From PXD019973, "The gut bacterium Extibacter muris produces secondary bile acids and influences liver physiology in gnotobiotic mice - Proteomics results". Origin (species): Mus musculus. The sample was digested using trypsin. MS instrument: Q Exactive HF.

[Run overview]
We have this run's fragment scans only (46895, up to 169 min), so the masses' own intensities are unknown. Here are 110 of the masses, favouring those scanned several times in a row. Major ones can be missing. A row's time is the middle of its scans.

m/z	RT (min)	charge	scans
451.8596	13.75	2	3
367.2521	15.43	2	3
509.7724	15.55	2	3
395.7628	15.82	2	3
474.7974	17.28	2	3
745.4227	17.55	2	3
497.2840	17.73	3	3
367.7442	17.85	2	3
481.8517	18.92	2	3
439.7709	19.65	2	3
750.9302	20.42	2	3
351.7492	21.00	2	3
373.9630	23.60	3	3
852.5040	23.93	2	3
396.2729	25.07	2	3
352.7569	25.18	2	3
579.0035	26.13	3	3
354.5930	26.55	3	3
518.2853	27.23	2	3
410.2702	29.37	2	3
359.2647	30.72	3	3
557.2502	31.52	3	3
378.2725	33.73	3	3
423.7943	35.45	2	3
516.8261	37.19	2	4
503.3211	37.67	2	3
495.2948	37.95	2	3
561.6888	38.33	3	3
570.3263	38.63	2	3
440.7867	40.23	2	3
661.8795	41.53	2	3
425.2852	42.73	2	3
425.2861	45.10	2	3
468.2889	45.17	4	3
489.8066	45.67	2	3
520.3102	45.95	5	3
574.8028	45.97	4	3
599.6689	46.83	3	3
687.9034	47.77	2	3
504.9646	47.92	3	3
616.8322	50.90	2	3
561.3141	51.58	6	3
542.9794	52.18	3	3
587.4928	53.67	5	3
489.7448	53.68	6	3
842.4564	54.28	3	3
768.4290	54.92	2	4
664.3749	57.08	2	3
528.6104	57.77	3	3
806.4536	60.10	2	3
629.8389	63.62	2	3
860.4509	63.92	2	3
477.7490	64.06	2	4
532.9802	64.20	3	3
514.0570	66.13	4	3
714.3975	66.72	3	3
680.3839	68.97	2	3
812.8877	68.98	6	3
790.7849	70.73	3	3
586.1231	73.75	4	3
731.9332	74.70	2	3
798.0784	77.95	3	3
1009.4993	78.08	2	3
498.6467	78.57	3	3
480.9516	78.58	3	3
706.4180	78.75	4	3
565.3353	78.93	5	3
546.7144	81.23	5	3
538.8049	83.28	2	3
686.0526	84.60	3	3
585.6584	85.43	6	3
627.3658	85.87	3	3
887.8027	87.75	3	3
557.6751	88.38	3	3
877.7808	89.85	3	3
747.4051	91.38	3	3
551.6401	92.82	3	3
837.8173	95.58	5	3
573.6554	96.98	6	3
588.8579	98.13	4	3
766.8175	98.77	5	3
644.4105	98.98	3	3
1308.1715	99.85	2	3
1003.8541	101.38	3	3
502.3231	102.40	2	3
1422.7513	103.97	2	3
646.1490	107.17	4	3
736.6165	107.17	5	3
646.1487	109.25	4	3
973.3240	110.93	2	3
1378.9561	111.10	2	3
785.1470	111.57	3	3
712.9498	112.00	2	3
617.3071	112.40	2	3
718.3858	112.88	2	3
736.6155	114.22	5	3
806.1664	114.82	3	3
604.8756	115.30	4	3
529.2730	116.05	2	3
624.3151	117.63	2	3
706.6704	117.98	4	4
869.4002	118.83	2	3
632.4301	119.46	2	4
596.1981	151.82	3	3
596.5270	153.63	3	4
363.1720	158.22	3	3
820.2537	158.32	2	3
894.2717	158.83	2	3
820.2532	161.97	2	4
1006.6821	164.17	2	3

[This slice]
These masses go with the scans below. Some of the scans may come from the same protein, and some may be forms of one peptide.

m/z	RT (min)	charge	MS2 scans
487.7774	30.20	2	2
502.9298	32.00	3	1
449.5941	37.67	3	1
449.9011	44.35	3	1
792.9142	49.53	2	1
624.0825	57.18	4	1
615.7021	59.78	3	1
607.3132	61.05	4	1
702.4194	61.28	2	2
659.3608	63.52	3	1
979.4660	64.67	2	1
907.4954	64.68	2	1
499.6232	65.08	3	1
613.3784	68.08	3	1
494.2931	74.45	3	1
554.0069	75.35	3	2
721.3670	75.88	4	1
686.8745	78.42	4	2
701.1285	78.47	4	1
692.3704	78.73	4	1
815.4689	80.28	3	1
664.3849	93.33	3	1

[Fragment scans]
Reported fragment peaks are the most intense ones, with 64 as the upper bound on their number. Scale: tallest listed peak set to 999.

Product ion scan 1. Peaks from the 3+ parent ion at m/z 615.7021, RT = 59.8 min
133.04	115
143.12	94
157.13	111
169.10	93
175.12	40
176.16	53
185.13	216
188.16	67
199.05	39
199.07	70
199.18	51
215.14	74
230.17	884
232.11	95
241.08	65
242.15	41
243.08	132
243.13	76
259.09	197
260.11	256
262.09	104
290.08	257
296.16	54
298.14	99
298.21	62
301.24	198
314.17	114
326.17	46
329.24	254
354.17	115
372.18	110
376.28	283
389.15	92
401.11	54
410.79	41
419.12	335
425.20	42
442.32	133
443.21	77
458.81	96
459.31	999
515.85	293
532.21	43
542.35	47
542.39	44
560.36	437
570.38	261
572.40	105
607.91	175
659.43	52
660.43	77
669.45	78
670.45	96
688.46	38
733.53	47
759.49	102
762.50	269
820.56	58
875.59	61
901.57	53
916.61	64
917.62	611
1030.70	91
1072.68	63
Identified fragments: 133.04 [imm(C(cam))], 230.17 [intact tag], 232.11 [a(2)], 260.11 [b(2)], 296.16 [int EIA-H2O], 298.21 [int IAI], 314.17 [int EIA], 354.17 [int EEI-H2O], 372.18 [int EEI], 376.28 [y(1)], 389.15 [b(3)], 401.11 [int C(+57.02)EE-H2O], 410.79 [y(3) 2+], 419.12 [int C(+57.02)EE], 443.21 [int EEIA], 459.31 [y(4) 2+], 515.85 [y(5) 2+], 532.21 [int C(+57.02)EEI], 542.35 [int PSK(+229.16)], 572.40 [y(6) 2+], 607.91 [y(7) 2+], 733.53 [y(2)], 820.56 [y(3)], 917.62 [y(4)], 1030.70 [y(5)]
Rank 1: VC(+57.02)EEIAIIPSK(+229.16)K(+229.16)
Match confidence: very strong
Next best: n/a
Source protein: Small ribosomal subunit protein eS17 (Rps17, P63276)

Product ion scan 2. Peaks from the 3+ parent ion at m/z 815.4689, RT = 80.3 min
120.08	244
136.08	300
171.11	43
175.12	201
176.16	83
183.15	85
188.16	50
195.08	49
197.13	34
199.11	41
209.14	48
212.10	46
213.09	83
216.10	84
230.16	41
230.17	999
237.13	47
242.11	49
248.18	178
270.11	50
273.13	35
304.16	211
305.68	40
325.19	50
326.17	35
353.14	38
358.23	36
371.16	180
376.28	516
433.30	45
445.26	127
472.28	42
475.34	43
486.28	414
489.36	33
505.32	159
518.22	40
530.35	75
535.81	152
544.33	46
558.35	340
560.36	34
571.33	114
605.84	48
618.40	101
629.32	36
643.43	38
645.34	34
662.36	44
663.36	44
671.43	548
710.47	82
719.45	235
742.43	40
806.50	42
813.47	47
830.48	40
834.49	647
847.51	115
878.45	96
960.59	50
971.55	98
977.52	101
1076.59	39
Identified fragments: 136.08 [imm(Y)], 171.11 [int VA], 209.14 [int HV-CO], 216.10 [int SQ], 230.17 [intact tag], 237.13 [int HV], 358.23 [b(1)], 376.28 [y(1)], 445.26 [b(2)], 486.28 [b(6) 2+], 505.32 [y(2)], 530.35 [a(3)], 535.81 [b(7) 2+], 558.35 [b(3)], 571.33 [b(8) 2+], 605.84 [b(9)-H2O 2+], 618.40 [y(3)], 643.43 [a(4)], 671.43 [b(4)], 719.45 [y(4)], 806.50 [a(5)], 830.48 [y(5)-NH3], 834.49 [b(5)], 847.51 [y(5)], 960.59 [y(6)], 971.55 [b(6)]
Rank 1: (+229.16)-QSLIYHVASQQIQTLEK(+229.16)
Match confidence: very strong
Next best: n/a
Source protein: Glycine N-acyltransferase-like protein Keg1 (Keg1, Q9DCY0)

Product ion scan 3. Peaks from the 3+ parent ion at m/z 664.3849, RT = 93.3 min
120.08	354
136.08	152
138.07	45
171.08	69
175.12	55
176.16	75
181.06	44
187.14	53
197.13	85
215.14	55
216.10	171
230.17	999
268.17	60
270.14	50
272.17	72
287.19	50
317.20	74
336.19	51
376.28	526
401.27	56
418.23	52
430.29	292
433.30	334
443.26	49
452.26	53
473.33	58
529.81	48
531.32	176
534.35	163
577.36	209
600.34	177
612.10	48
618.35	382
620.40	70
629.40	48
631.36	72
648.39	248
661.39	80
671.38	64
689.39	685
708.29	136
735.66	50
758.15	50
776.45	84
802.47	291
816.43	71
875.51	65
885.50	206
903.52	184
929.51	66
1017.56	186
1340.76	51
Identified fragments: 187.14 [int LT-CO], 197.13 [int LT-H2O], 215.14 [int LT], 216.10 [int TN], 230.17 [intact tag], 287.19 [b(1)], 376.28 [y(1)], 418.23 [b(2)], 433.30 [y(2)], 531.32 [b(3)], 534.35 [y(3)], 600.34 [b(4)-H2O], 618.35 [b(4)], 631.36 [y(4)-NH3], 648.39 [y(4)], 661.39 [a(5)], 671.38 [b(5)-H2O], 689.39 [b(5)], 776.45 [y(5)], 802.47 [b(6)], 875.51 [y(6)], 885.50 [b(7)-H2O], 903.52 [b(7)], 1017.56 [b(8)]
Rank 1: (+229.16)-GMLSALTNVVQNTGK(+229.16)
Match confidence: very strong
Next best: n/a
Source protein: Protein Noxp20 (Fam114a1, Q9D281)

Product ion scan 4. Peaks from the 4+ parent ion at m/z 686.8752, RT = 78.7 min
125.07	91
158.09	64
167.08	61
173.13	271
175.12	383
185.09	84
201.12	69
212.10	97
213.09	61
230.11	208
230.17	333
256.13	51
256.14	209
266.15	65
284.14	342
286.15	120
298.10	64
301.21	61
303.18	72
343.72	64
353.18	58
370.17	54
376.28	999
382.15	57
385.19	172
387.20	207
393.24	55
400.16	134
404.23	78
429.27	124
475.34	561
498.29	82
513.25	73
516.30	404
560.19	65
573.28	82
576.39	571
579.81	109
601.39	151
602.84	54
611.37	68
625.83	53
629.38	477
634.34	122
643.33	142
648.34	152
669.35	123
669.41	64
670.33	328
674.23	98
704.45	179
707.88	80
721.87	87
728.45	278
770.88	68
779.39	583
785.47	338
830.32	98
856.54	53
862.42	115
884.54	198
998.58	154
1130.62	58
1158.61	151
Identified fragments: 167.08 [int PS-H2O], 173.13 [int SI-CO], 185.09 [int PS], 201.12 [int SI], 212.10 [int QT-H2O], 213.09 [int DP], 230.11 [int QT], 230.17 [intact tag], 298.10 [int C(+57.02)H], 301.21 [b(1)], 343.72 [y(4)-H2O 2+], 376.28 [y(1)], 400.16 [int HFD], 429.27 [b(3)], 475.34 [y(2)], 498.29 [b(4)-H2O], 516.30 [b(4)], 560.19 [int C(+57.02)HFD], 576.39 [y(3)], 579.81 [y(19) 4+], 601.39 [a(5)], 611.37 [b(5)-H2O], 629.38 [b(5)], 648.34 [b(11) 2+], 704.45 [y(4)], 721.87 [b(12) 2+], 728.45 [b(6)], 770.88 [b(13)-NH3 2+], 779.39 [b(13) 2+], 785.47 [b(7)], 856.54 [a(8)], 862.42 [b(15)-H2O 2+], 884.54 [b(8)], 998.58 [b(9)], 1130.62 [a(10)], 1158.61 [b(10)]
Rank 1: (+229.16)-AGASIVGVNC(+57.02)HFDPSVSLQTVK(+229.16)
Match confidence: very strong
Next best: n/a
Source protein: Betaine--homocysteine S-methyltransferase 1 (Bhmt, O35490)

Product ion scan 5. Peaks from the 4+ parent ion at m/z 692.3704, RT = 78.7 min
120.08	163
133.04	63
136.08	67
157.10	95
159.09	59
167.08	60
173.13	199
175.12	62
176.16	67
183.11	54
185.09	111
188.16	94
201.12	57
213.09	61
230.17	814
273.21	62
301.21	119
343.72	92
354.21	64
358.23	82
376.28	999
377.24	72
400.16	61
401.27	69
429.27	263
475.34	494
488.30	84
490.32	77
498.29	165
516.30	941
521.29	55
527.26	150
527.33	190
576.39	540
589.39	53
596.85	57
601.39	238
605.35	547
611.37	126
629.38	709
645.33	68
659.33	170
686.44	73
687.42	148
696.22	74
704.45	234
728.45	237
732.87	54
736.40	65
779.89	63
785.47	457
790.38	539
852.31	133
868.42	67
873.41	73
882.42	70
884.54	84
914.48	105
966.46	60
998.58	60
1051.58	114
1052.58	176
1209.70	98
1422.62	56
Against scan 4, the neutral mass is about 21.98 Da heavier. The peaks in common include scan 4's b(6), b(7), b(8), b(9), y(1), y(2), y(3) and y(4). Shifted by that mass, divided by the ion's charge: that scan's b(13) 2+ to 790.38.
Identified fragments: 120.08 [imm(F)], 133.04 [imm(C(cam))], 157.10 [int VG], 167.08 [int PS-H2O], 173.13 [int SI-CO], 183.11 [int SI-H2O], 185.09 [int PS], 201.12 [int SI], 230.17 [intact tag], 273.21 [a(1)], 301.21 [b(1)], 343.72 [y(4)-H2O 2+], 358.23 [b(2)], 376.28 [y(1)], 401.27 [a(3)], 429.27 [b(3)], 475.34 [y(2)], 488.30 [a(4)], 498.29 [b(4)-H2O], 516.30 [b(4)], 576.39 [y(3)], 601.39 [a(5)], 611.37 [b(5)-H2O], 629.38 [b(5)], 686.44 [y(4)-H2O], 687.42 [y(4)-NH3], 704.45 [y(4)], 728.45 [b(6)], 736.40 [y(11) 2+], 785.47 [b(7)], 790.38 [b(13) 2+], 873.41 [b(15)-H2O 2+], 882.42 [b(15) 2+], 884.54 [b(8)], 966.46 [b(17)-H2O 2+], 998.58 [b(9)]
Rank 1: (+229.16)-AGASIVGVNC(+57.02)HFDPSVSLQTVK(+229.16) and a sodium ion in place of a proton (+21.982 Da), position not fixed by the fragments
Match confidence: strong
Next best: n/a
Source protein: Betaine--homocysteine S-methyltransferase 1 (Bhmt, O35490)

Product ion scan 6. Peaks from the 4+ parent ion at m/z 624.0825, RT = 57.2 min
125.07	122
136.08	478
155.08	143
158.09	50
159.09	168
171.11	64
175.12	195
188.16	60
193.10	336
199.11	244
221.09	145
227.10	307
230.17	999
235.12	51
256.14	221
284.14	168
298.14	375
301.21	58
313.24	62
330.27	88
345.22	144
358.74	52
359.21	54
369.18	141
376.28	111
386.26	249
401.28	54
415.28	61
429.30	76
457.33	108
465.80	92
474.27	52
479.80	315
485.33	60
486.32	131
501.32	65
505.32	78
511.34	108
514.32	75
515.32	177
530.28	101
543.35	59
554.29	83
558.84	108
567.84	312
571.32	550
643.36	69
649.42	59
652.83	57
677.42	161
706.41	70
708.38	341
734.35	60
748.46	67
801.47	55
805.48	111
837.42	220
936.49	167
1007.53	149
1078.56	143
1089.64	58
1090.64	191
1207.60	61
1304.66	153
Identified fragments: 136.08 [imm(Y)], 158.09 [y(1)-NH3], 159.09 [imm(W)], 175.12 [y(1)], 193.10 [a(2)], 221.09 [b(2)], 230.17 [intact tag], 298.14 [int PEA], 345.22 [y(3)], 369.18 [int PEAA], 474.27 [y(4)], 486.32 [int K(+229.16)AG], 554.29 [y(5)-NH3], 571.32 [y(5)], 649.42 [a(4)], 652.83 [y(12) 2+], 677.42 [b(4)], 708.38 [y(6)], 748.46 [b(5)], 805.48 [b(6)], 837.42 [y(7)], 936.49 [y(8)], 1007.53 [y(9)], 1078.56 [y(10)], 1207.60 [y(11)], 1304.66 [y(12)]
Rank 1: GYVK(+229.16)AGPWTPEAAVEHPEAVR
Match confidence: very strong
Next best: n/a
Source protein: Betaine--homocysteine S-methyltransferase 1 (Bhmt, O35490)

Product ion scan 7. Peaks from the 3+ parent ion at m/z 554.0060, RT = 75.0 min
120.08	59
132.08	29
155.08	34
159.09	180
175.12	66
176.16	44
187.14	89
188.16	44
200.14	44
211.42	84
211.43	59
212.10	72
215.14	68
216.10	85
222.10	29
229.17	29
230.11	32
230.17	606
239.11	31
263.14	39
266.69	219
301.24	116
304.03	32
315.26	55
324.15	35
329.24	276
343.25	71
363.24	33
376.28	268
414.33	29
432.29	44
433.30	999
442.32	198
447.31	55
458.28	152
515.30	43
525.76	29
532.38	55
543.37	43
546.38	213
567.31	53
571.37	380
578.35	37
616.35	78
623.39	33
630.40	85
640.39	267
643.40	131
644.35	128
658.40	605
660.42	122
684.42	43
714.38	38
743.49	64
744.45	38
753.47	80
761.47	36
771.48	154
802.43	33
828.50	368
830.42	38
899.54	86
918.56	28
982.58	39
Identified fragments: 212.10 [int GAT-H2O], 216.10 [int TN], 230.11 [int GAT], 230.17 [intact tag], 301.24 [a(1)], 329.24 [b(1)], 376.28 [y(1)], 414.33 [a(2)], 433.30 [y(2)], 442.32 [b(2)], 543.37 [a(3)], 546.38 [y(3)], 571.37 [b(3)], 630.40 [a(4)], 640.39 [b(4)-H2O], 643.40 [y(4)-NH3], 658.40 [b(4)], 660.42 [y(4)], 743.49 [a(5)], 744.45 [y(5)-NH3], 753.47 [b(5)-H2O], 761.47 [y(5)], 771.48 [b(5)], 828.50 [b(6)], 899.54 [b(7)], 982.58 [b(8)-H2O]
Rank 1: (+229.16)-VIESLGATNLGK(+229.16)
Match confidence: very strong
Next best: n/a
Source protein: Glycine N-acyltransferase-like protein Keg1 (Keg1, Q9DCY0)

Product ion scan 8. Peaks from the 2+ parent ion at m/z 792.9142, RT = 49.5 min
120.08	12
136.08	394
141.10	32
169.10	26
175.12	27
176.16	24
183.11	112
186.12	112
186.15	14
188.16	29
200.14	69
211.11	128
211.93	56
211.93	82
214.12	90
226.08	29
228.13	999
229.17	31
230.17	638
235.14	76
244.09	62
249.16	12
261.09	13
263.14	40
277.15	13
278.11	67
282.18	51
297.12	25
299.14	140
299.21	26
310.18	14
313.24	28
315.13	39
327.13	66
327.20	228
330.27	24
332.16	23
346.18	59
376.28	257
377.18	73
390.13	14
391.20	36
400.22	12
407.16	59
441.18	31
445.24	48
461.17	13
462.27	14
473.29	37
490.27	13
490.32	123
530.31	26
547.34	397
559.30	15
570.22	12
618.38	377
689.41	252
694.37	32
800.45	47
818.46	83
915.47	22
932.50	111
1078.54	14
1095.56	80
Identified fragments: 136.08 [imm(Y)], 186.12 [int NV-CO], 200.14 [a(2)], 211.11 [b(2)-NH3], 214.12 [int NV], 226.08 [int NE-H2O], 228.13 [b(2)], 230.17 [intact tag], 235.14 [int VY-CO], 244.09 [int NE], 263.14 [int VY], 278.11 [int YN], 297.12 [int NEA-H2O], 299.14 [int YY-CO], 299.21 [a(3)], 310.18 [b(3)-NH3], 315.13 [int NEA], 327.13 [int YY], 327.20 [b(3)], 376.28 [y(1)], 377.18 [int NVY], 407.16 [int YNE], 441.18 [int YYN], 462.27 [a(4)], 473.29 [y(2)-NH3], 490.27 [b(4)], 490.32 [y(2)], 530.31 [y(3)-NH3], 547.34 [y(3)], 570.22 [int YYNE], 618.38 [y(4)], 689.41 [y(5)], 800.45 [y(6)-H2O], 818.46 [y(6)], 915.47 [y(7)-NH3], 932.50 [y(7)], 1078.54 [y(8)-NH3], 1095.56 [y(8)]
Rank 1: INVYYNEAAGNK(+229.16)
Match confidence: very strong
Next best: n/a
Source protein: Tubulin beta-2A chain (Tubb2a, Q7TMM9)

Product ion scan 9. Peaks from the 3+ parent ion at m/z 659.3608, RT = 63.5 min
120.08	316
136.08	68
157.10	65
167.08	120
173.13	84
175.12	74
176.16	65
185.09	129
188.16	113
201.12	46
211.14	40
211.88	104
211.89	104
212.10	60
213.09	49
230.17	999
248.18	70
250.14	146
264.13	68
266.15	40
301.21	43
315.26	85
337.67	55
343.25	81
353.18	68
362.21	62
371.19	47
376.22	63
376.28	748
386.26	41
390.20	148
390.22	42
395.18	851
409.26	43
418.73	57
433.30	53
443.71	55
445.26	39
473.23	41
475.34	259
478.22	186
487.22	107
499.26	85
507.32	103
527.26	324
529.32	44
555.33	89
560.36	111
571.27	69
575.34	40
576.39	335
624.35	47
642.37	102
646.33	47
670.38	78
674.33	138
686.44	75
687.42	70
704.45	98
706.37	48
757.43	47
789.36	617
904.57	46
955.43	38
Against scan 4, this peptide measures about 768.41 Da lighter. The peaks in common include that scan's y(1), y(2), y(3) and y(4). Moved by the same mass, divided by the ion's charge: scan 4's b(10) to 390.20 (b(1) here), b(11) 2+ to 264.13 (b(2) 2+ here), b(12) 2+ to 337.67 (b(3) 2+ here), b(13) 2+ to 395.18 (b(4) 2+ here).
Identified fragments: 120.08 [imm(F)], 157.10 [int PS-CO], 167.08 [int PS-H2O], 173.13 [int SL-CO], 185.09 [int PS], 201.12 [int SL], 213.09 [int DP], 230.17 [intact tag], 264.13 [b(2) 2+], 337.67 [b(3) 2+], 362.21 [a(1)], 371.19 [int PSVS], 376.28 [y(1)], 390.20 [b(1)], 395.18 [b(4) 2+], 443.71 [b(5) 2+], 475.34 [y(2)], 478.22 [b(6)-H2O 2+], 487.22 [b(6) 2+], 499.26 [a(2)], 527.26 [b(2)], 571.27 [b(8)-H2O 2+], 576.39 [y(3)], 646.33 [a(3)], 674.33 [b(3)], 686.44 [y(4)-H2O], 687.42 [y(4)-NH3], 704.45 [y(4)], 789.36 [b(4)], 904.57 [y(6)], 955.43 [b(6)-H2O]
Rank 1: (+229.16)-C(+57.02)HFDPSVSLQTVK(+229.16)
Match confidence: very strong
Next best: n/a
Source protein: Betaine--homocysteine S-methyltransferase 1 (Bhmt, O35490)

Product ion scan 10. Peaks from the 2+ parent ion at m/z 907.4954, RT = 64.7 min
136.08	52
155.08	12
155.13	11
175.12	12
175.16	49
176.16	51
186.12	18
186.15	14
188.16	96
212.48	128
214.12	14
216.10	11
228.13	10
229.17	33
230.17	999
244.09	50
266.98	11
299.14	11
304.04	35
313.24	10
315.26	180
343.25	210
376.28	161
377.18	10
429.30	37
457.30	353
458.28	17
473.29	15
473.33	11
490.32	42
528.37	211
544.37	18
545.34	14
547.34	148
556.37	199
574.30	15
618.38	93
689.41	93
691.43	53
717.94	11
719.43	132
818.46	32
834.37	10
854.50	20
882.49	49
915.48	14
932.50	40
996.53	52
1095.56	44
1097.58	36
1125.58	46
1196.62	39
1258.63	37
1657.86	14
Compared with scan 8, this peptide measures about 229.16 Da heavier. Recurring here: that scan's y(1), y(2), y(3), y(4), y(5), y(6), y(7) and y(8). Moved by the same mass: that scan's b(2) to 457.30, b(3) to 556.37, b(4) to 719.43.
Identified fragments: 136.08 [imm(Y)], 186.12 [int NV-CO], 214.12 [int NV], 216.10 [int NE-CO], 230.17 [intact tag], 244.09 [int NE], 315.26 [a(1)], 343.25 [b(1)], 376.28 [y(1)], 377.18 [int NVY], 429.30 [a(2)], 457.30 [b(2)], 473.29 [y(2)-NH3], 490.32 [y(2)], 528.37 [a(3)], 547.34 [y(3)], 556.37 [b(3)], 618.38 [y(4)], 689.41 [y(5)], 691.43 [a(4)], 719.43 [b(4)], 818.46 [y(6)], 854.50 [a(5)], 882.49 [b(5)], 915.48 [y(7)-NH3], 932.50 [y(7)], 996.53 [b(6)], 1095.56 [y(8)], 1097.58 [a(7)], 1125.58 [b(7)], 1196.62 [b(8)], 1258.63 [y(9)]
Rank 1: (+229.16)-INVYYNEAAGNK(+229.16)
Match confidence: very strong
Next best: n/a
Source protein: Tubulin beta-2A chain (Tubb2a, Q7TMM9)

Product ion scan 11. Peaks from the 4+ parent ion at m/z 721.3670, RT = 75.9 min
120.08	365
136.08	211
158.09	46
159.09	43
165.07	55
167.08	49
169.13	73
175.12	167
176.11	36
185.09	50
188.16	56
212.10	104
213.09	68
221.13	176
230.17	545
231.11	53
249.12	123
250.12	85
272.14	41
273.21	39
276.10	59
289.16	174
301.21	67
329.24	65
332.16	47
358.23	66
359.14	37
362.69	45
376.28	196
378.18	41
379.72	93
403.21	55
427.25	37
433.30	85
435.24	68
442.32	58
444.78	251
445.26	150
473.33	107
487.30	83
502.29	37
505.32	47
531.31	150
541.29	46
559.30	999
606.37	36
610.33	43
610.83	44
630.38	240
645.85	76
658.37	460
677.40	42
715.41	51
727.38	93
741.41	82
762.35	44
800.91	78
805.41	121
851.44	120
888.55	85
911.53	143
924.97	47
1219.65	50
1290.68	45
Identified fragments: 120.08 [imm(F)], 136.08 [imm(Y)], 158.09 [y(1)-NH3], 175.12 [y(1)], 221.13 [int TF-CO], 230.17 [intact tag], 231.11 [int TF-H2O], 249.12 [int TF], 272.14 [y(2)-NH3], 273.21 [a(1)], 276.10 [int M(+15.99)Q], 289.16 [y(2)], 301.21 [b(1)], 358.23 [b(2)], 427.25 [b(3)-H2O], 444.78 [y(5) 2+], 445.26 [b(3)], 502.29 [y(6) 2+], 531.31 [a(4)], 541.29 [b(4)-H2O], 559.30 [b(4)], 610.33 [y(8) 2+], 610.83 [y(8) 2+ 13C], 630.38 [a(5)], 645.85 [y(9) 2+], 658.37 [b(5)], 727.38 [y(10) 2+], 741.41 [b(6)-CH4SO], 800.91 [y(11) 2+], 805.41 [b(6)], 851.44 [y(12) 2+], 888.55 [y(5)], 924.97 [y(13) 2+], 1219.65 [y(8)], 1290.68 [y(9)]
Rank 1: (+229.16)-AGSNVM(+15.99)QTFTFYASEDK(+229.16)LENR
Match confidence: very strong
Next best: n/a
Source protein: Betaine--homocysteine S-methyltransferase 1 (Bhmt, O35490)

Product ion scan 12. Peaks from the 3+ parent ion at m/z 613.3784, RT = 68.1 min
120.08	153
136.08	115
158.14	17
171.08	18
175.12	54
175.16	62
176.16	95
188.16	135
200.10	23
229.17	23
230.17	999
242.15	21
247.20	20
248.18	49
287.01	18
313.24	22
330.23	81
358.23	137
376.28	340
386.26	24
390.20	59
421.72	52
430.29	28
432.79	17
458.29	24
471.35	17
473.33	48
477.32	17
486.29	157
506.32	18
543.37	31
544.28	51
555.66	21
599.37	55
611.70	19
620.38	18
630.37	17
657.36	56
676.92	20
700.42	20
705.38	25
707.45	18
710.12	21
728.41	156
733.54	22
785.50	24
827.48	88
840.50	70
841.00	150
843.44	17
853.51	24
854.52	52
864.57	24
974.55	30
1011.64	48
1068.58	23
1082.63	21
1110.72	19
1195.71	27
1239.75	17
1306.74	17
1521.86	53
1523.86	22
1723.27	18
Identified fragments: 120.08 [imm(F)], 230.17 [intact tag], 330.23 [a(1)], 358.23 [b(1)], 376.28 [y(1)], 432.79 [y(3) 2+], 458.29 [a(2)], 486.29 [b(2)], 506.32 [y(4) 2+], 599.37 [b(3)], 620.38 [y(6) 2+], 676.92 [y(7) 2+], 700.42 [a(4)], 728.41 [b(4)], 733.54 [y(2)], 827.48 [b(5)], 864.57 [y(3)], 974.55 [b(6)], 1011.64 [y(4)], 1110.72 [y(5)], 1239.75 [y(6)]
Rank 1: (+229.16)-QQLEVFMK(+229.16)K(+229.16)
Match confidence: very strong
Next best: n/a
Source protein: Betaine--homocysteine S-methyltransferase 1 (Bhmt, O35490)

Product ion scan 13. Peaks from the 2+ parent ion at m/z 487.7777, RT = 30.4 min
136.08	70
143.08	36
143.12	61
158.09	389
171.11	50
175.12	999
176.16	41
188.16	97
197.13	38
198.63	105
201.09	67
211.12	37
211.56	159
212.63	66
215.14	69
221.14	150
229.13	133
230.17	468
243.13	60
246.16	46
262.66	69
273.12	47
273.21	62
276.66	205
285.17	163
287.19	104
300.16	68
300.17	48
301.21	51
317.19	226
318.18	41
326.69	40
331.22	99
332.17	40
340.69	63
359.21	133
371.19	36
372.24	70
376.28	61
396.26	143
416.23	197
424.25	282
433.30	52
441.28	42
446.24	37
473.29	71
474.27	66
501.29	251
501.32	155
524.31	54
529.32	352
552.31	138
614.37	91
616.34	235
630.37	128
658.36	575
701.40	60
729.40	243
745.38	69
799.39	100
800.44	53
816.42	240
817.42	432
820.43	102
Identified fragments: 143.08 [int AA], 143.12 [int GL-CO], 158.09 [y(1)-NH3], 171.11 [int GL], 175.12 [y(1)], 201.09 [int EA], 215.14 [int LE-CO], 229.13 [y(2)-NH3], 230.17 [intact tag], 243.13 [int LE], 246.16 [y(2)], 300.16 [int GLE], 300.17 [y(3)-NH3], 317.19 [y(3)], 331.22 [a(1)], 359.21 [b(1)], 371.19 [int GLEA], 416.23 [b(2)], 446.24 [y(4)], 501.32 [a(3)], 529.32 [b(3)], 616.34 [y(6)], 630.37 [a(4)], 658.36 [b(4)], 701.40 [a(5)], 729.40 [b(5)], 800.44 [b(6)]
Rank 1: (+229.16)-EGLEAAR
Match confidence: very strong
Next best: n/a
Source protein: Betaine--homocysteine S-methyltransferase 1 (Bhmt, O35490) (or a close relative)

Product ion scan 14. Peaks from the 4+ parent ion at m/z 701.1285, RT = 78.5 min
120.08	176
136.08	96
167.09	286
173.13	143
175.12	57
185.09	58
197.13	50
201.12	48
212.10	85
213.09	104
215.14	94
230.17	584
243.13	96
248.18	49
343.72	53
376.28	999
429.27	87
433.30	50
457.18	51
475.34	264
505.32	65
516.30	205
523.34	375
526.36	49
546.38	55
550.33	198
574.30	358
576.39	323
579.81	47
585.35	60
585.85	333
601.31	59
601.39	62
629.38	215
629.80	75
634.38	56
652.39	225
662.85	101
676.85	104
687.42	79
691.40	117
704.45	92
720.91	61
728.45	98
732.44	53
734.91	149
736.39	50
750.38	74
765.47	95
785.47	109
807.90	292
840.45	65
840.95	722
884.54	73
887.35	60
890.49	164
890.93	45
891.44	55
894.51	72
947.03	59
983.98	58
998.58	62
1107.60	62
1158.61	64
Relative to scan 4, the neutral mass is about 57.01 Da heavier. Shared peaks include that scan's b(7), b(8), b(9), b(10), y(1), y(2), y(3) and y(4). Moved by the same mass, divided by the ion's charge: scan 4's b(11) 2+ to 676.85, b(12) 2+ to 750.38, b(13) 2+ to 807.90.
Identified fragments: 120.08 [imm(F)], 173.13 [int SI-CO], 185.09 [int PS], 201.12 [int SI], 213.09 [int DP], 230.17 [intact tag], 343.72 [y(4)-H2O 2+], 376.28 [y(1)], 429.27 [b(3)], 457.18 [int H(+57.02)FD], 475.34 [y(2)], 516.30 [b(4)], 576.39 [y(3)], 585.85 [y(9)-NH3 2+], 601.39 [a(5)], 629.38 [b(5)], 676.85 [b(11) 2+], 687.42 [y(4)-NH3], 704.45 [y(4)], 728.45 [b(6)], 750.38 [b(12) 2+], 785.47 [b(7)], 807.90 [b(13) 2+], 884.54 [b(8)], 890.93 [b(15)-H2O 2+], 891.44 [b(15)-H2O 2+ 13C], 983.98 [b(17)-H2O 2+], 998.58 [b(9)], 1158.61 [b(10)]
Rank 1: (+229.16)-AGASIVGVNC(+57.02)H(+57.02)FDPSVSLQTVK(+229.16)
Match confidence: strong
Next best: n/a
Source protein: Betaine--homocysteine S-methyltransferase 1 (Bhmt, O35490)

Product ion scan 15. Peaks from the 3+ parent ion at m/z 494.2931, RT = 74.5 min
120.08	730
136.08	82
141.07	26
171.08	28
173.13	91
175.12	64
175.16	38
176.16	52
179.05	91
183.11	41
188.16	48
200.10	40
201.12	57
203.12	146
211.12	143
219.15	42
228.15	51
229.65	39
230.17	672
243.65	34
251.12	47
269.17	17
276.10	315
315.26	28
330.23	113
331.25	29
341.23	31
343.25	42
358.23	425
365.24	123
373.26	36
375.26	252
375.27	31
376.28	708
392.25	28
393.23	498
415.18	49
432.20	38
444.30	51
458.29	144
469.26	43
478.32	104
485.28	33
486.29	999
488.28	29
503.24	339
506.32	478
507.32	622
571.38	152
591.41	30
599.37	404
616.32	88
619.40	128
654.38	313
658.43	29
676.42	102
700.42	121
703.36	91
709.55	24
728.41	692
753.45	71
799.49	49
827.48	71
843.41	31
Relative to scan 12, this peptide measures about 357.26 Da lighter. Recurring here: that scan's b(1), b(2), b(3), b(4), b(5) and y(1). Moved by the same mass: scan 12's y(3) to 507.32 (y(2) here), y(4) to 654.38 (y(3) here), y(5) to 753.45 (y(4) here).
Identified fragments: 120.08 [imm(F)], 230.17 [intact tag], 330.23 [a(1)], 358.23 [b(1)], 376.28 [y(1)], 458.29 [a(2)], 469.26 [b(2)-NH3], 486.29 [b(2)], 488.28 [p-H2O 3+], 507.32 [y(2)], 571.38 [a(3)], 599.37 [b(3)], 654.38 [y(3)], 700.42 [a(4)], 728.41 [b(4)], 753.45 [y(4)], 799.49 [a(5)], 827.48 [b(5)]
Rank 1: (+229.16)-QQLEVFMK(+229.16)
Match confidence: very strong
Next best: n/a
Source protein: Betaine--homocysteine S-methyltransferase 1 (Bhmt, O35490)

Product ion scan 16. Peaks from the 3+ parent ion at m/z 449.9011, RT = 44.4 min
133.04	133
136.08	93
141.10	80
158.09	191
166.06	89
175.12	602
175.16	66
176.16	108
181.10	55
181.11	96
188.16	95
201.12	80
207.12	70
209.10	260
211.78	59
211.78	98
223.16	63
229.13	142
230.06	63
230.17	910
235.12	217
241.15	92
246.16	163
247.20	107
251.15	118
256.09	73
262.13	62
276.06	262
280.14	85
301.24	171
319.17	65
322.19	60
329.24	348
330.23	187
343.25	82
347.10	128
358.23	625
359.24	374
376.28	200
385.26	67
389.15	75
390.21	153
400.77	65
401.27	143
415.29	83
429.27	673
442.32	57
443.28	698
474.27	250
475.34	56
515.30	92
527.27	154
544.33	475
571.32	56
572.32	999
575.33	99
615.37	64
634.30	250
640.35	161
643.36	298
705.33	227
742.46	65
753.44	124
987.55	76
Identified fragments: 133.04 [imm(C(cam))], 158.09 [y(1)-NH3], 175.12 [y(1)], 229.13 [y(2)-NH3], 230.17 [intact tag], 246.16 [y(2)], 276.06 [int C(+57.02)D], 301.24 [a(1)], 329.24 [b(1)], 347.10 [int AC(+57.02)D], 359.24 [y(3)], 389.15 [int C(+57.02)DI], 415.29 [a(2)], 443.28 [b(2)], 474.27 [y(4)], 544.33 [a(3)], 572.32 [b(3)], 615.37 [a(4)], 634.30 [y(5)], 643.36 [b(4)], 705.33 [y(6)]
Rank 1: (+229.16)-VNEAAC(+57.02)DIAR
Match confidence: very strong
Next best: n/a
Source protein: Betaine--homocysteine S-methyltransferase 1 (Bhmt, O35490)

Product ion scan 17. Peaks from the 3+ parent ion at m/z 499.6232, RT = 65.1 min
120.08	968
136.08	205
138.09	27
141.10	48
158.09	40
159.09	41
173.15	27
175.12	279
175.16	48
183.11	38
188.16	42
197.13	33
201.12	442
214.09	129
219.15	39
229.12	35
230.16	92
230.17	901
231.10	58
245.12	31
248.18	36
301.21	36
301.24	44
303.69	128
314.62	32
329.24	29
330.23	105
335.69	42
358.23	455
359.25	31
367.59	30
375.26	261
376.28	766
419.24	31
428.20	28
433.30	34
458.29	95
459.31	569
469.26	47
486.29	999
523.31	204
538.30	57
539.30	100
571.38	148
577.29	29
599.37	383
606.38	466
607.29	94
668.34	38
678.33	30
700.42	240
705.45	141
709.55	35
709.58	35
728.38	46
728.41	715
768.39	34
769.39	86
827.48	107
Against scan 15, the neutral mass is about 15.99 Da heavier. Recurring here: that scan's b(1), b(2), b(3), b(4), b(5) and y(1). Shifted by that mass: that scan's y(2) to 523.31.
Identified fragments: 120.08 [imm(F)], 201.12 [int EV-CO], 229.12 [int EV], 230.17 [intact tag], 303.69 [y(3)-CH4SO 2+], 330.23 [a(1)], 335.69 [y(3) 2+], 358.23 [b(1)], 359.25 [y(1)-NH3], 376.28 [y(1)], 458.29 [a(2)], 459.31 [y(2)-CH4SO], 469.26 [b(2)-NH3], 486.29 [b(2)], 523.31 [y(2)], 571.38 [a(3)], 599.37 [b(3)], 606.38 [y(3)-CH4SO], 700.42 [a(4)], 705.45 [y(4)-CH4SO], 728.41 [b(4)], 827.48 [b(5)]
Rank 1: (+229.16)-QQLEVFM(+15.99)K(+229.16)
Match confidence: very strong
Next best: n/a
Source protein: Betaine--homocysteine S-methyltransferase 1 (Bhmt, O35490)

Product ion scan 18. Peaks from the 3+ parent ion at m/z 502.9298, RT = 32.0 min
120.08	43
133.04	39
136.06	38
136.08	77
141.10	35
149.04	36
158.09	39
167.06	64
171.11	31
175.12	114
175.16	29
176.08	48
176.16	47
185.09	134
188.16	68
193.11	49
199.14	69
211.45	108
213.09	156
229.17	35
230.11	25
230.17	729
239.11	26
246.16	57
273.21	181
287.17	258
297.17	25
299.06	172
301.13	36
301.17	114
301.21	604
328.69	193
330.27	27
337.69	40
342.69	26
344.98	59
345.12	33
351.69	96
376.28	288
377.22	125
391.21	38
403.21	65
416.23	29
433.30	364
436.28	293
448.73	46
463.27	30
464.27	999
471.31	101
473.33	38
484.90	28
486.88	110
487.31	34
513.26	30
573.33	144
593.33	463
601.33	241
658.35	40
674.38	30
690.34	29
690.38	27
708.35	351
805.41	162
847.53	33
Identified fragments: 133.04 [imm(C(cam))], 136.08 [imm(Y)], 185.09 [int PD-CO], 213.09 [int PD], 230.17 [intact tag], 239.11 [int HT], 273.21 [a(1)], 297.17 [y(3) 2+], 301.13 [int YH], 301.17 [b(3) 2+], 301.21 [b(1)], 342.69 [b(4)-H2O 2+], 351.69 [b(4) 2+], 376.28 [y(1)], 391.21 [b(5)-H2O 2+], 403.21 [y(5) 2+], 433.30 [y(2)], 436.28 [a(2)], 448.73 [b(6)-H2O 2+], 464.27 [b(2)], 513.26 [y(7)-H2O 2+], 573.33 [a(3)], 593.33 [y(3)], 601.33 [b(3)], 690.34 [y(4)-H2O], 708.35 [y(4)], 805.41 [y(5)]
Rank 1: (+229.16)-AYHTPDC(+57.02)GK(+229.16)
Match confidence: very strong
Next best: n/a
Source protein: Betaine--homocysteine S-methyltransferase 1 (Bhmt, O35490)

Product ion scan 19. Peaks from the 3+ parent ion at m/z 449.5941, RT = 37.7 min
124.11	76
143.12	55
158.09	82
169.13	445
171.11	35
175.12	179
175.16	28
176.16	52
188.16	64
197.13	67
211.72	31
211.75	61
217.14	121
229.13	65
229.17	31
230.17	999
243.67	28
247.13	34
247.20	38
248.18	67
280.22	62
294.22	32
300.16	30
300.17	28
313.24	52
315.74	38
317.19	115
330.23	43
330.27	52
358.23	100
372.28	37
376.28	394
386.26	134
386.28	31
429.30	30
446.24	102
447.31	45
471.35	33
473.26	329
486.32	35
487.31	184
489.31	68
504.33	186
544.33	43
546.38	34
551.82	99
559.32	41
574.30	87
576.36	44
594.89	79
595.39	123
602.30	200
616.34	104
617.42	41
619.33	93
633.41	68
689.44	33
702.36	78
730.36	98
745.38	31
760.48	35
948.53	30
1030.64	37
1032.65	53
Relative to scan 13, the neutral mass is about 372.22 Da heavier. Recurring here: that scan's y(1), y(3), y(4) and y(6).
Identified fragments: 158.09 [y(1)-NH3], 175.12 [y(1)], 217.14 [a(2)], 229.13 [y(2)-NH3], 230.17 [intact tag], 300.17 [y(3)-NH3], 317.19 [y(3)], 446.24 [y(4)], 551.82 [y(8) 2+], 559.32 [y(5)], 616.34 [y(6)], 745.38 [y(7)]
Rank 1: LMK(+229.16)EGLEAAR
Match confidence: very strong
Next best: n/a
Source protein: Betaine--homocysteine S-methyltransferase 1 (Bhmt, O35490)

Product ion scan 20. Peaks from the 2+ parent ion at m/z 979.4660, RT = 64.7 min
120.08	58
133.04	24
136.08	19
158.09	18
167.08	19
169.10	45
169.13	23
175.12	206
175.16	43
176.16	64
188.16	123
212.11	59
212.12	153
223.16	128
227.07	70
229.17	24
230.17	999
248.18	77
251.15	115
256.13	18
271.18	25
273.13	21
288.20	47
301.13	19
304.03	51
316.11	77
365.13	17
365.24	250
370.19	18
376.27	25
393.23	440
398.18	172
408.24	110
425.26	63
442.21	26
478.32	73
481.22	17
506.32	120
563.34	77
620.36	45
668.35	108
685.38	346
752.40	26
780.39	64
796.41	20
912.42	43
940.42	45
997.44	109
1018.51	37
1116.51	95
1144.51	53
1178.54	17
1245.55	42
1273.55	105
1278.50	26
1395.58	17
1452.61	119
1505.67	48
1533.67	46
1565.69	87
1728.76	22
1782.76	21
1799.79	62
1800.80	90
Identified fragments: 120.08 [imm(F)], 133.04 [imm(C(cam))], 136.08 [imm(Y)], 158.09 [y(1)-NH3], 175.12 [y(1)], 223.16 [int HI-CO], 230.17 [intact tag], 251.15 [int HI], 271.18 [y(2)-NH3], 273.13 [int YH-CO], 288.20 [y(2)], 301.13 [int YH], 365.13 [int C(+57.02)GF], 365.24 [a(1)], 393.23 [b(1)], 398.18 [int PYH], 408.24 [y(3)-NH3], 425.26 [y(3)], 478.32 [a(2)], 506.32 [b(2)], 563.34 [b(3)], 620.36 [b(4)], 668.35 [y(5)-NH3], 685.38 [y(5)], 752.40 [a(5)], 780.39 [b(5)], 796.41 [y(6)-H2O], 912.42 [a(6)], 940.42 [b(6)], 997.44 [b(7)], 1018.51 [y(8)], 1116.51 [a(8)], 1144.51 [b(8)], 1178.54 [y(9)], 1245.55 [a(9)], 1273.55 [b(9)], 1395.58 [y(11)], 1452.61 [y(12)], 1505.67 [a(11)], 1533.67 [b(11)], 1565.69 [y(13)]
Rank 1: (+229.16)-YIGGC(+57.02)C(+57.02)GFEPYHIR
Match confidence: very strong
Next best: n/a
Source protein: Betaine--homocysteine S-methyltransferase 1 (Bhmt, O35490) (or a close relative)

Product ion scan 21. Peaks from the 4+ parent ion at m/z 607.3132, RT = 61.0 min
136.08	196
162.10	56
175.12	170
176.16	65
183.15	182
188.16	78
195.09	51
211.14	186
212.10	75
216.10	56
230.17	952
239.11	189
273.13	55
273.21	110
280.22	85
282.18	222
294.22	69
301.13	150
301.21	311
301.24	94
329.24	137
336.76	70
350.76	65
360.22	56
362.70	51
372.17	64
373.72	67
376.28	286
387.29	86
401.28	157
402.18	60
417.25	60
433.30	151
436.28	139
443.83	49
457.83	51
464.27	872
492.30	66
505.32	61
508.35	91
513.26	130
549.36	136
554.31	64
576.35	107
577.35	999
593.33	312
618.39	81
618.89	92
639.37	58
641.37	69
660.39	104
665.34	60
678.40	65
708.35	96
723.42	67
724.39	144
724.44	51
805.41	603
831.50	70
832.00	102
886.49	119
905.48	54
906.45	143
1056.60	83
Against scan 18, this peptide measures about 919.46 Da heavier. Shared peaks include scan 18's b(1), b(2), y(1), y(2), y(3), y(4) and y(5).
Identified fragments: 136.08 [imm(Y)], 183.15 [int PL-CO], 211.14 [int PL], 216.10 [int SQ], 230.17 [intact tag], 239.11 [int HT], 273.13 [int YH-CO], 273.21 [a(1)], 282.18 [int PLA], 301.13 [int YH], 301.21 [b(1)], 372.17 [int AYH], 376.28 [y(1)], 402.18 [int YHT], 433.30 [y(2)], 436.28 [a(2)], 464.27 [b(2)], 513.26 [y(7)-H2O 2+], 549.36 [a(3)], 577.35 [b(3)], 593.33 [y(3)], 660.39 [b(4)-CH4SO], 708.35 [y(4)], 724.39 [b(4)], 805.41 [y(5)], 906.45 [y(6)]
Rank 1: (+229.16)-AYLM(+15.99)SQPLAYHTPDC(+57.02)GK(+229.16)
Match confidence: very strong
Next best: n/a
Source protein: Betaine--homocysteine S-methyltransferase 1 (Bhmt, O35490)

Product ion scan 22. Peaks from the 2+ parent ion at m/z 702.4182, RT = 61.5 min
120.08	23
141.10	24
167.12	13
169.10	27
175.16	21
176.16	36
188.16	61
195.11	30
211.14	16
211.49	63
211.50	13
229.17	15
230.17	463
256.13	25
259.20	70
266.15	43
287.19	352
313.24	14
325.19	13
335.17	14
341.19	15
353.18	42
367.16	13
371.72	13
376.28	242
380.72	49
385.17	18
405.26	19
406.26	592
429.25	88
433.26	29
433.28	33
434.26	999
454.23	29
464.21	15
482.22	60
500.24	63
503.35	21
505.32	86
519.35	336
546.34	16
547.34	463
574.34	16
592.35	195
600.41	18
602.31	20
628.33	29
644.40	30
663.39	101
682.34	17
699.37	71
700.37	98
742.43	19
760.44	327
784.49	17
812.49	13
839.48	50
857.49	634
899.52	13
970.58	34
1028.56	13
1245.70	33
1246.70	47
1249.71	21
Identified fragments: 120.08 [imm(F)], 141.10 [int PA-CO], 167.12 [int PP-CO], 169.10 [int PA], 195.11 [int PP], 211.14 [int LP], 230.17 [intact tag], 256.13 [int PAS], 259.20 [a(1)], 266.15 [int PPA], 287.19 [b(1)], 353.18 [int PPAS], 371.72 [y(5)-H2O 2+], 376.28 [y(1)], 380.72 [y(5) 2+], 385.17 [int PASE], 406.26 [a(2)], 429.25 [y(6) 2+], 434.26 [b(2)], 482.22 [int PPASE], 505.32 [y(2)], 519.35 [a(3)], 547.34 [b(3)], 574.34 [y(3)-H2O], 592.35 [y(3)], 644.40 [b(4)], 663.39 [y(4)], 742.43 [y(5)-H2O], 760.44 [y(5)], 784.49 [a(6)], 812.49 [b(6)], 839.48 [y(6)-H2O], 857.49 [y(6)], 899.52 [b(7)], 970.58 [y(7)], 1028.56 [b(8)]
Rank 1: (+229.16)-GFLPPASEK(+229.16)
Match confidence: very strong
Next best: n/a
Source protein: Betaine--homocysteine S-methyltransferase 1 (Bhmt, O35490) (or a close relative)

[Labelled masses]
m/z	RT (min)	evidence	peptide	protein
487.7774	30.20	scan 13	(+229.16)-EGLEAAR	Bhmt (or a close relative)
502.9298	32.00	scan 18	(+229.16)-AYHTPDC(+57.02)GK(+229.16)	Bhmt
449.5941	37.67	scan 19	LMK(+229.16)EGLEAAR	Bhmt
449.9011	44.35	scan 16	(+229.16)-VNEAAC(+57.02)DIAR	Bhmt
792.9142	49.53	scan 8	INVYYNEAAGNK(+229.16)	Tubb2a
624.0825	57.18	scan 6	GYVK(+229.16)AGPWTPEAAVEHPEAVR	Bhmt
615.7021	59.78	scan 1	VC(+57.02)EEIAIIPSK(+229.16)K(+229.16)	Rps17
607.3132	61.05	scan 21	(+229.16)-AYLM(+15.99)SQPLAYHTPDC(+57.02)GK(+229.16)	Bhmt
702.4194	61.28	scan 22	(+229.16)-GFLPPASEK(+229.16)	Bhmt (or a close relative)
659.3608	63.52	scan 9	(+229.16)-C(+57.02)HFDPSVSLQTVK(+229.16)	Bhmt
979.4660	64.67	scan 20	(+229.16)-YIGGC(+57.02)C(+57.02)GFEPYHIR	Bhmt (or a close relative)
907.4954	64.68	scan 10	(+229.16)-INVYYNEAAGNK(+229.16)	Tubb2a
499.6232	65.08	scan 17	(+229.16)-QQLEVFM(+15.99)K(+229.16)	Bhmt
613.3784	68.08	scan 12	(+229.16)-QQLEVFMK(+229.16)K(+229.16)	Bhmt
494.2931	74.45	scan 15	(+229.16)-QQLEVFMK(+229.16)	Bhmt
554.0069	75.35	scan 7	(+229.16)-VIESLGATNLGK(+229.16)	Keg1
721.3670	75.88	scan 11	(+229.16)-AGSNVM(+15.99)QTFTFYASEDK(+229.16)LENR	Bhmt
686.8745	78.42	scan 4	(+229.16)-AGASIVGVNC(+57.02)HFDPSVSLQTVK(+229.16)	Bhmt
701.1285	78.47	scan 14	(+229.16)-AGASIVGVNC(+57.02)H(+57.02)FDPSVSLQTVK(+229.16)	Bhmt
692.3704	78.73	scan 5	(+229.16)-AGASIVGVNC(+57.02)HFDPSVSLQTVK(+229.16) + a sodium ion in place of a proton (+21.982 Da) (site open)	Bhmt
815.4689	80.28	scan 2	(+229.16)-QSLIYHVASQQIQTLEK(+229.16)	Keg1
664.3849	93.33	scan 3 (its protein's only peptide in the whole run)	(+229.16)-GMLSALTNVVQNTGK(+229.16)	Fam114a1 (rests on one peptide)

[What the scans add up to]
- Scans 2 and 7: 2 peptides of Glycine N-acyltransferase-like protein Keg1 (Keg1, Q9DCY0). These scans cover residues 113-124 and 239-255 of its 295 residues.
- Scans 4, 5, 6, 9, 11, 12, 13, 14, 15, 16, 17, 18, 19, 20, 21 and 22: 13 peptides of Betaine--homocysteine S-methyltransferase 1 (Bhmt, O35490). These scans cover residues 37-57, 66-86, 99-108, 143-151, 208-239, 242-258, 295-308 and 319-327 of its 407 residues. 3 of the peptides could also come from a close relative.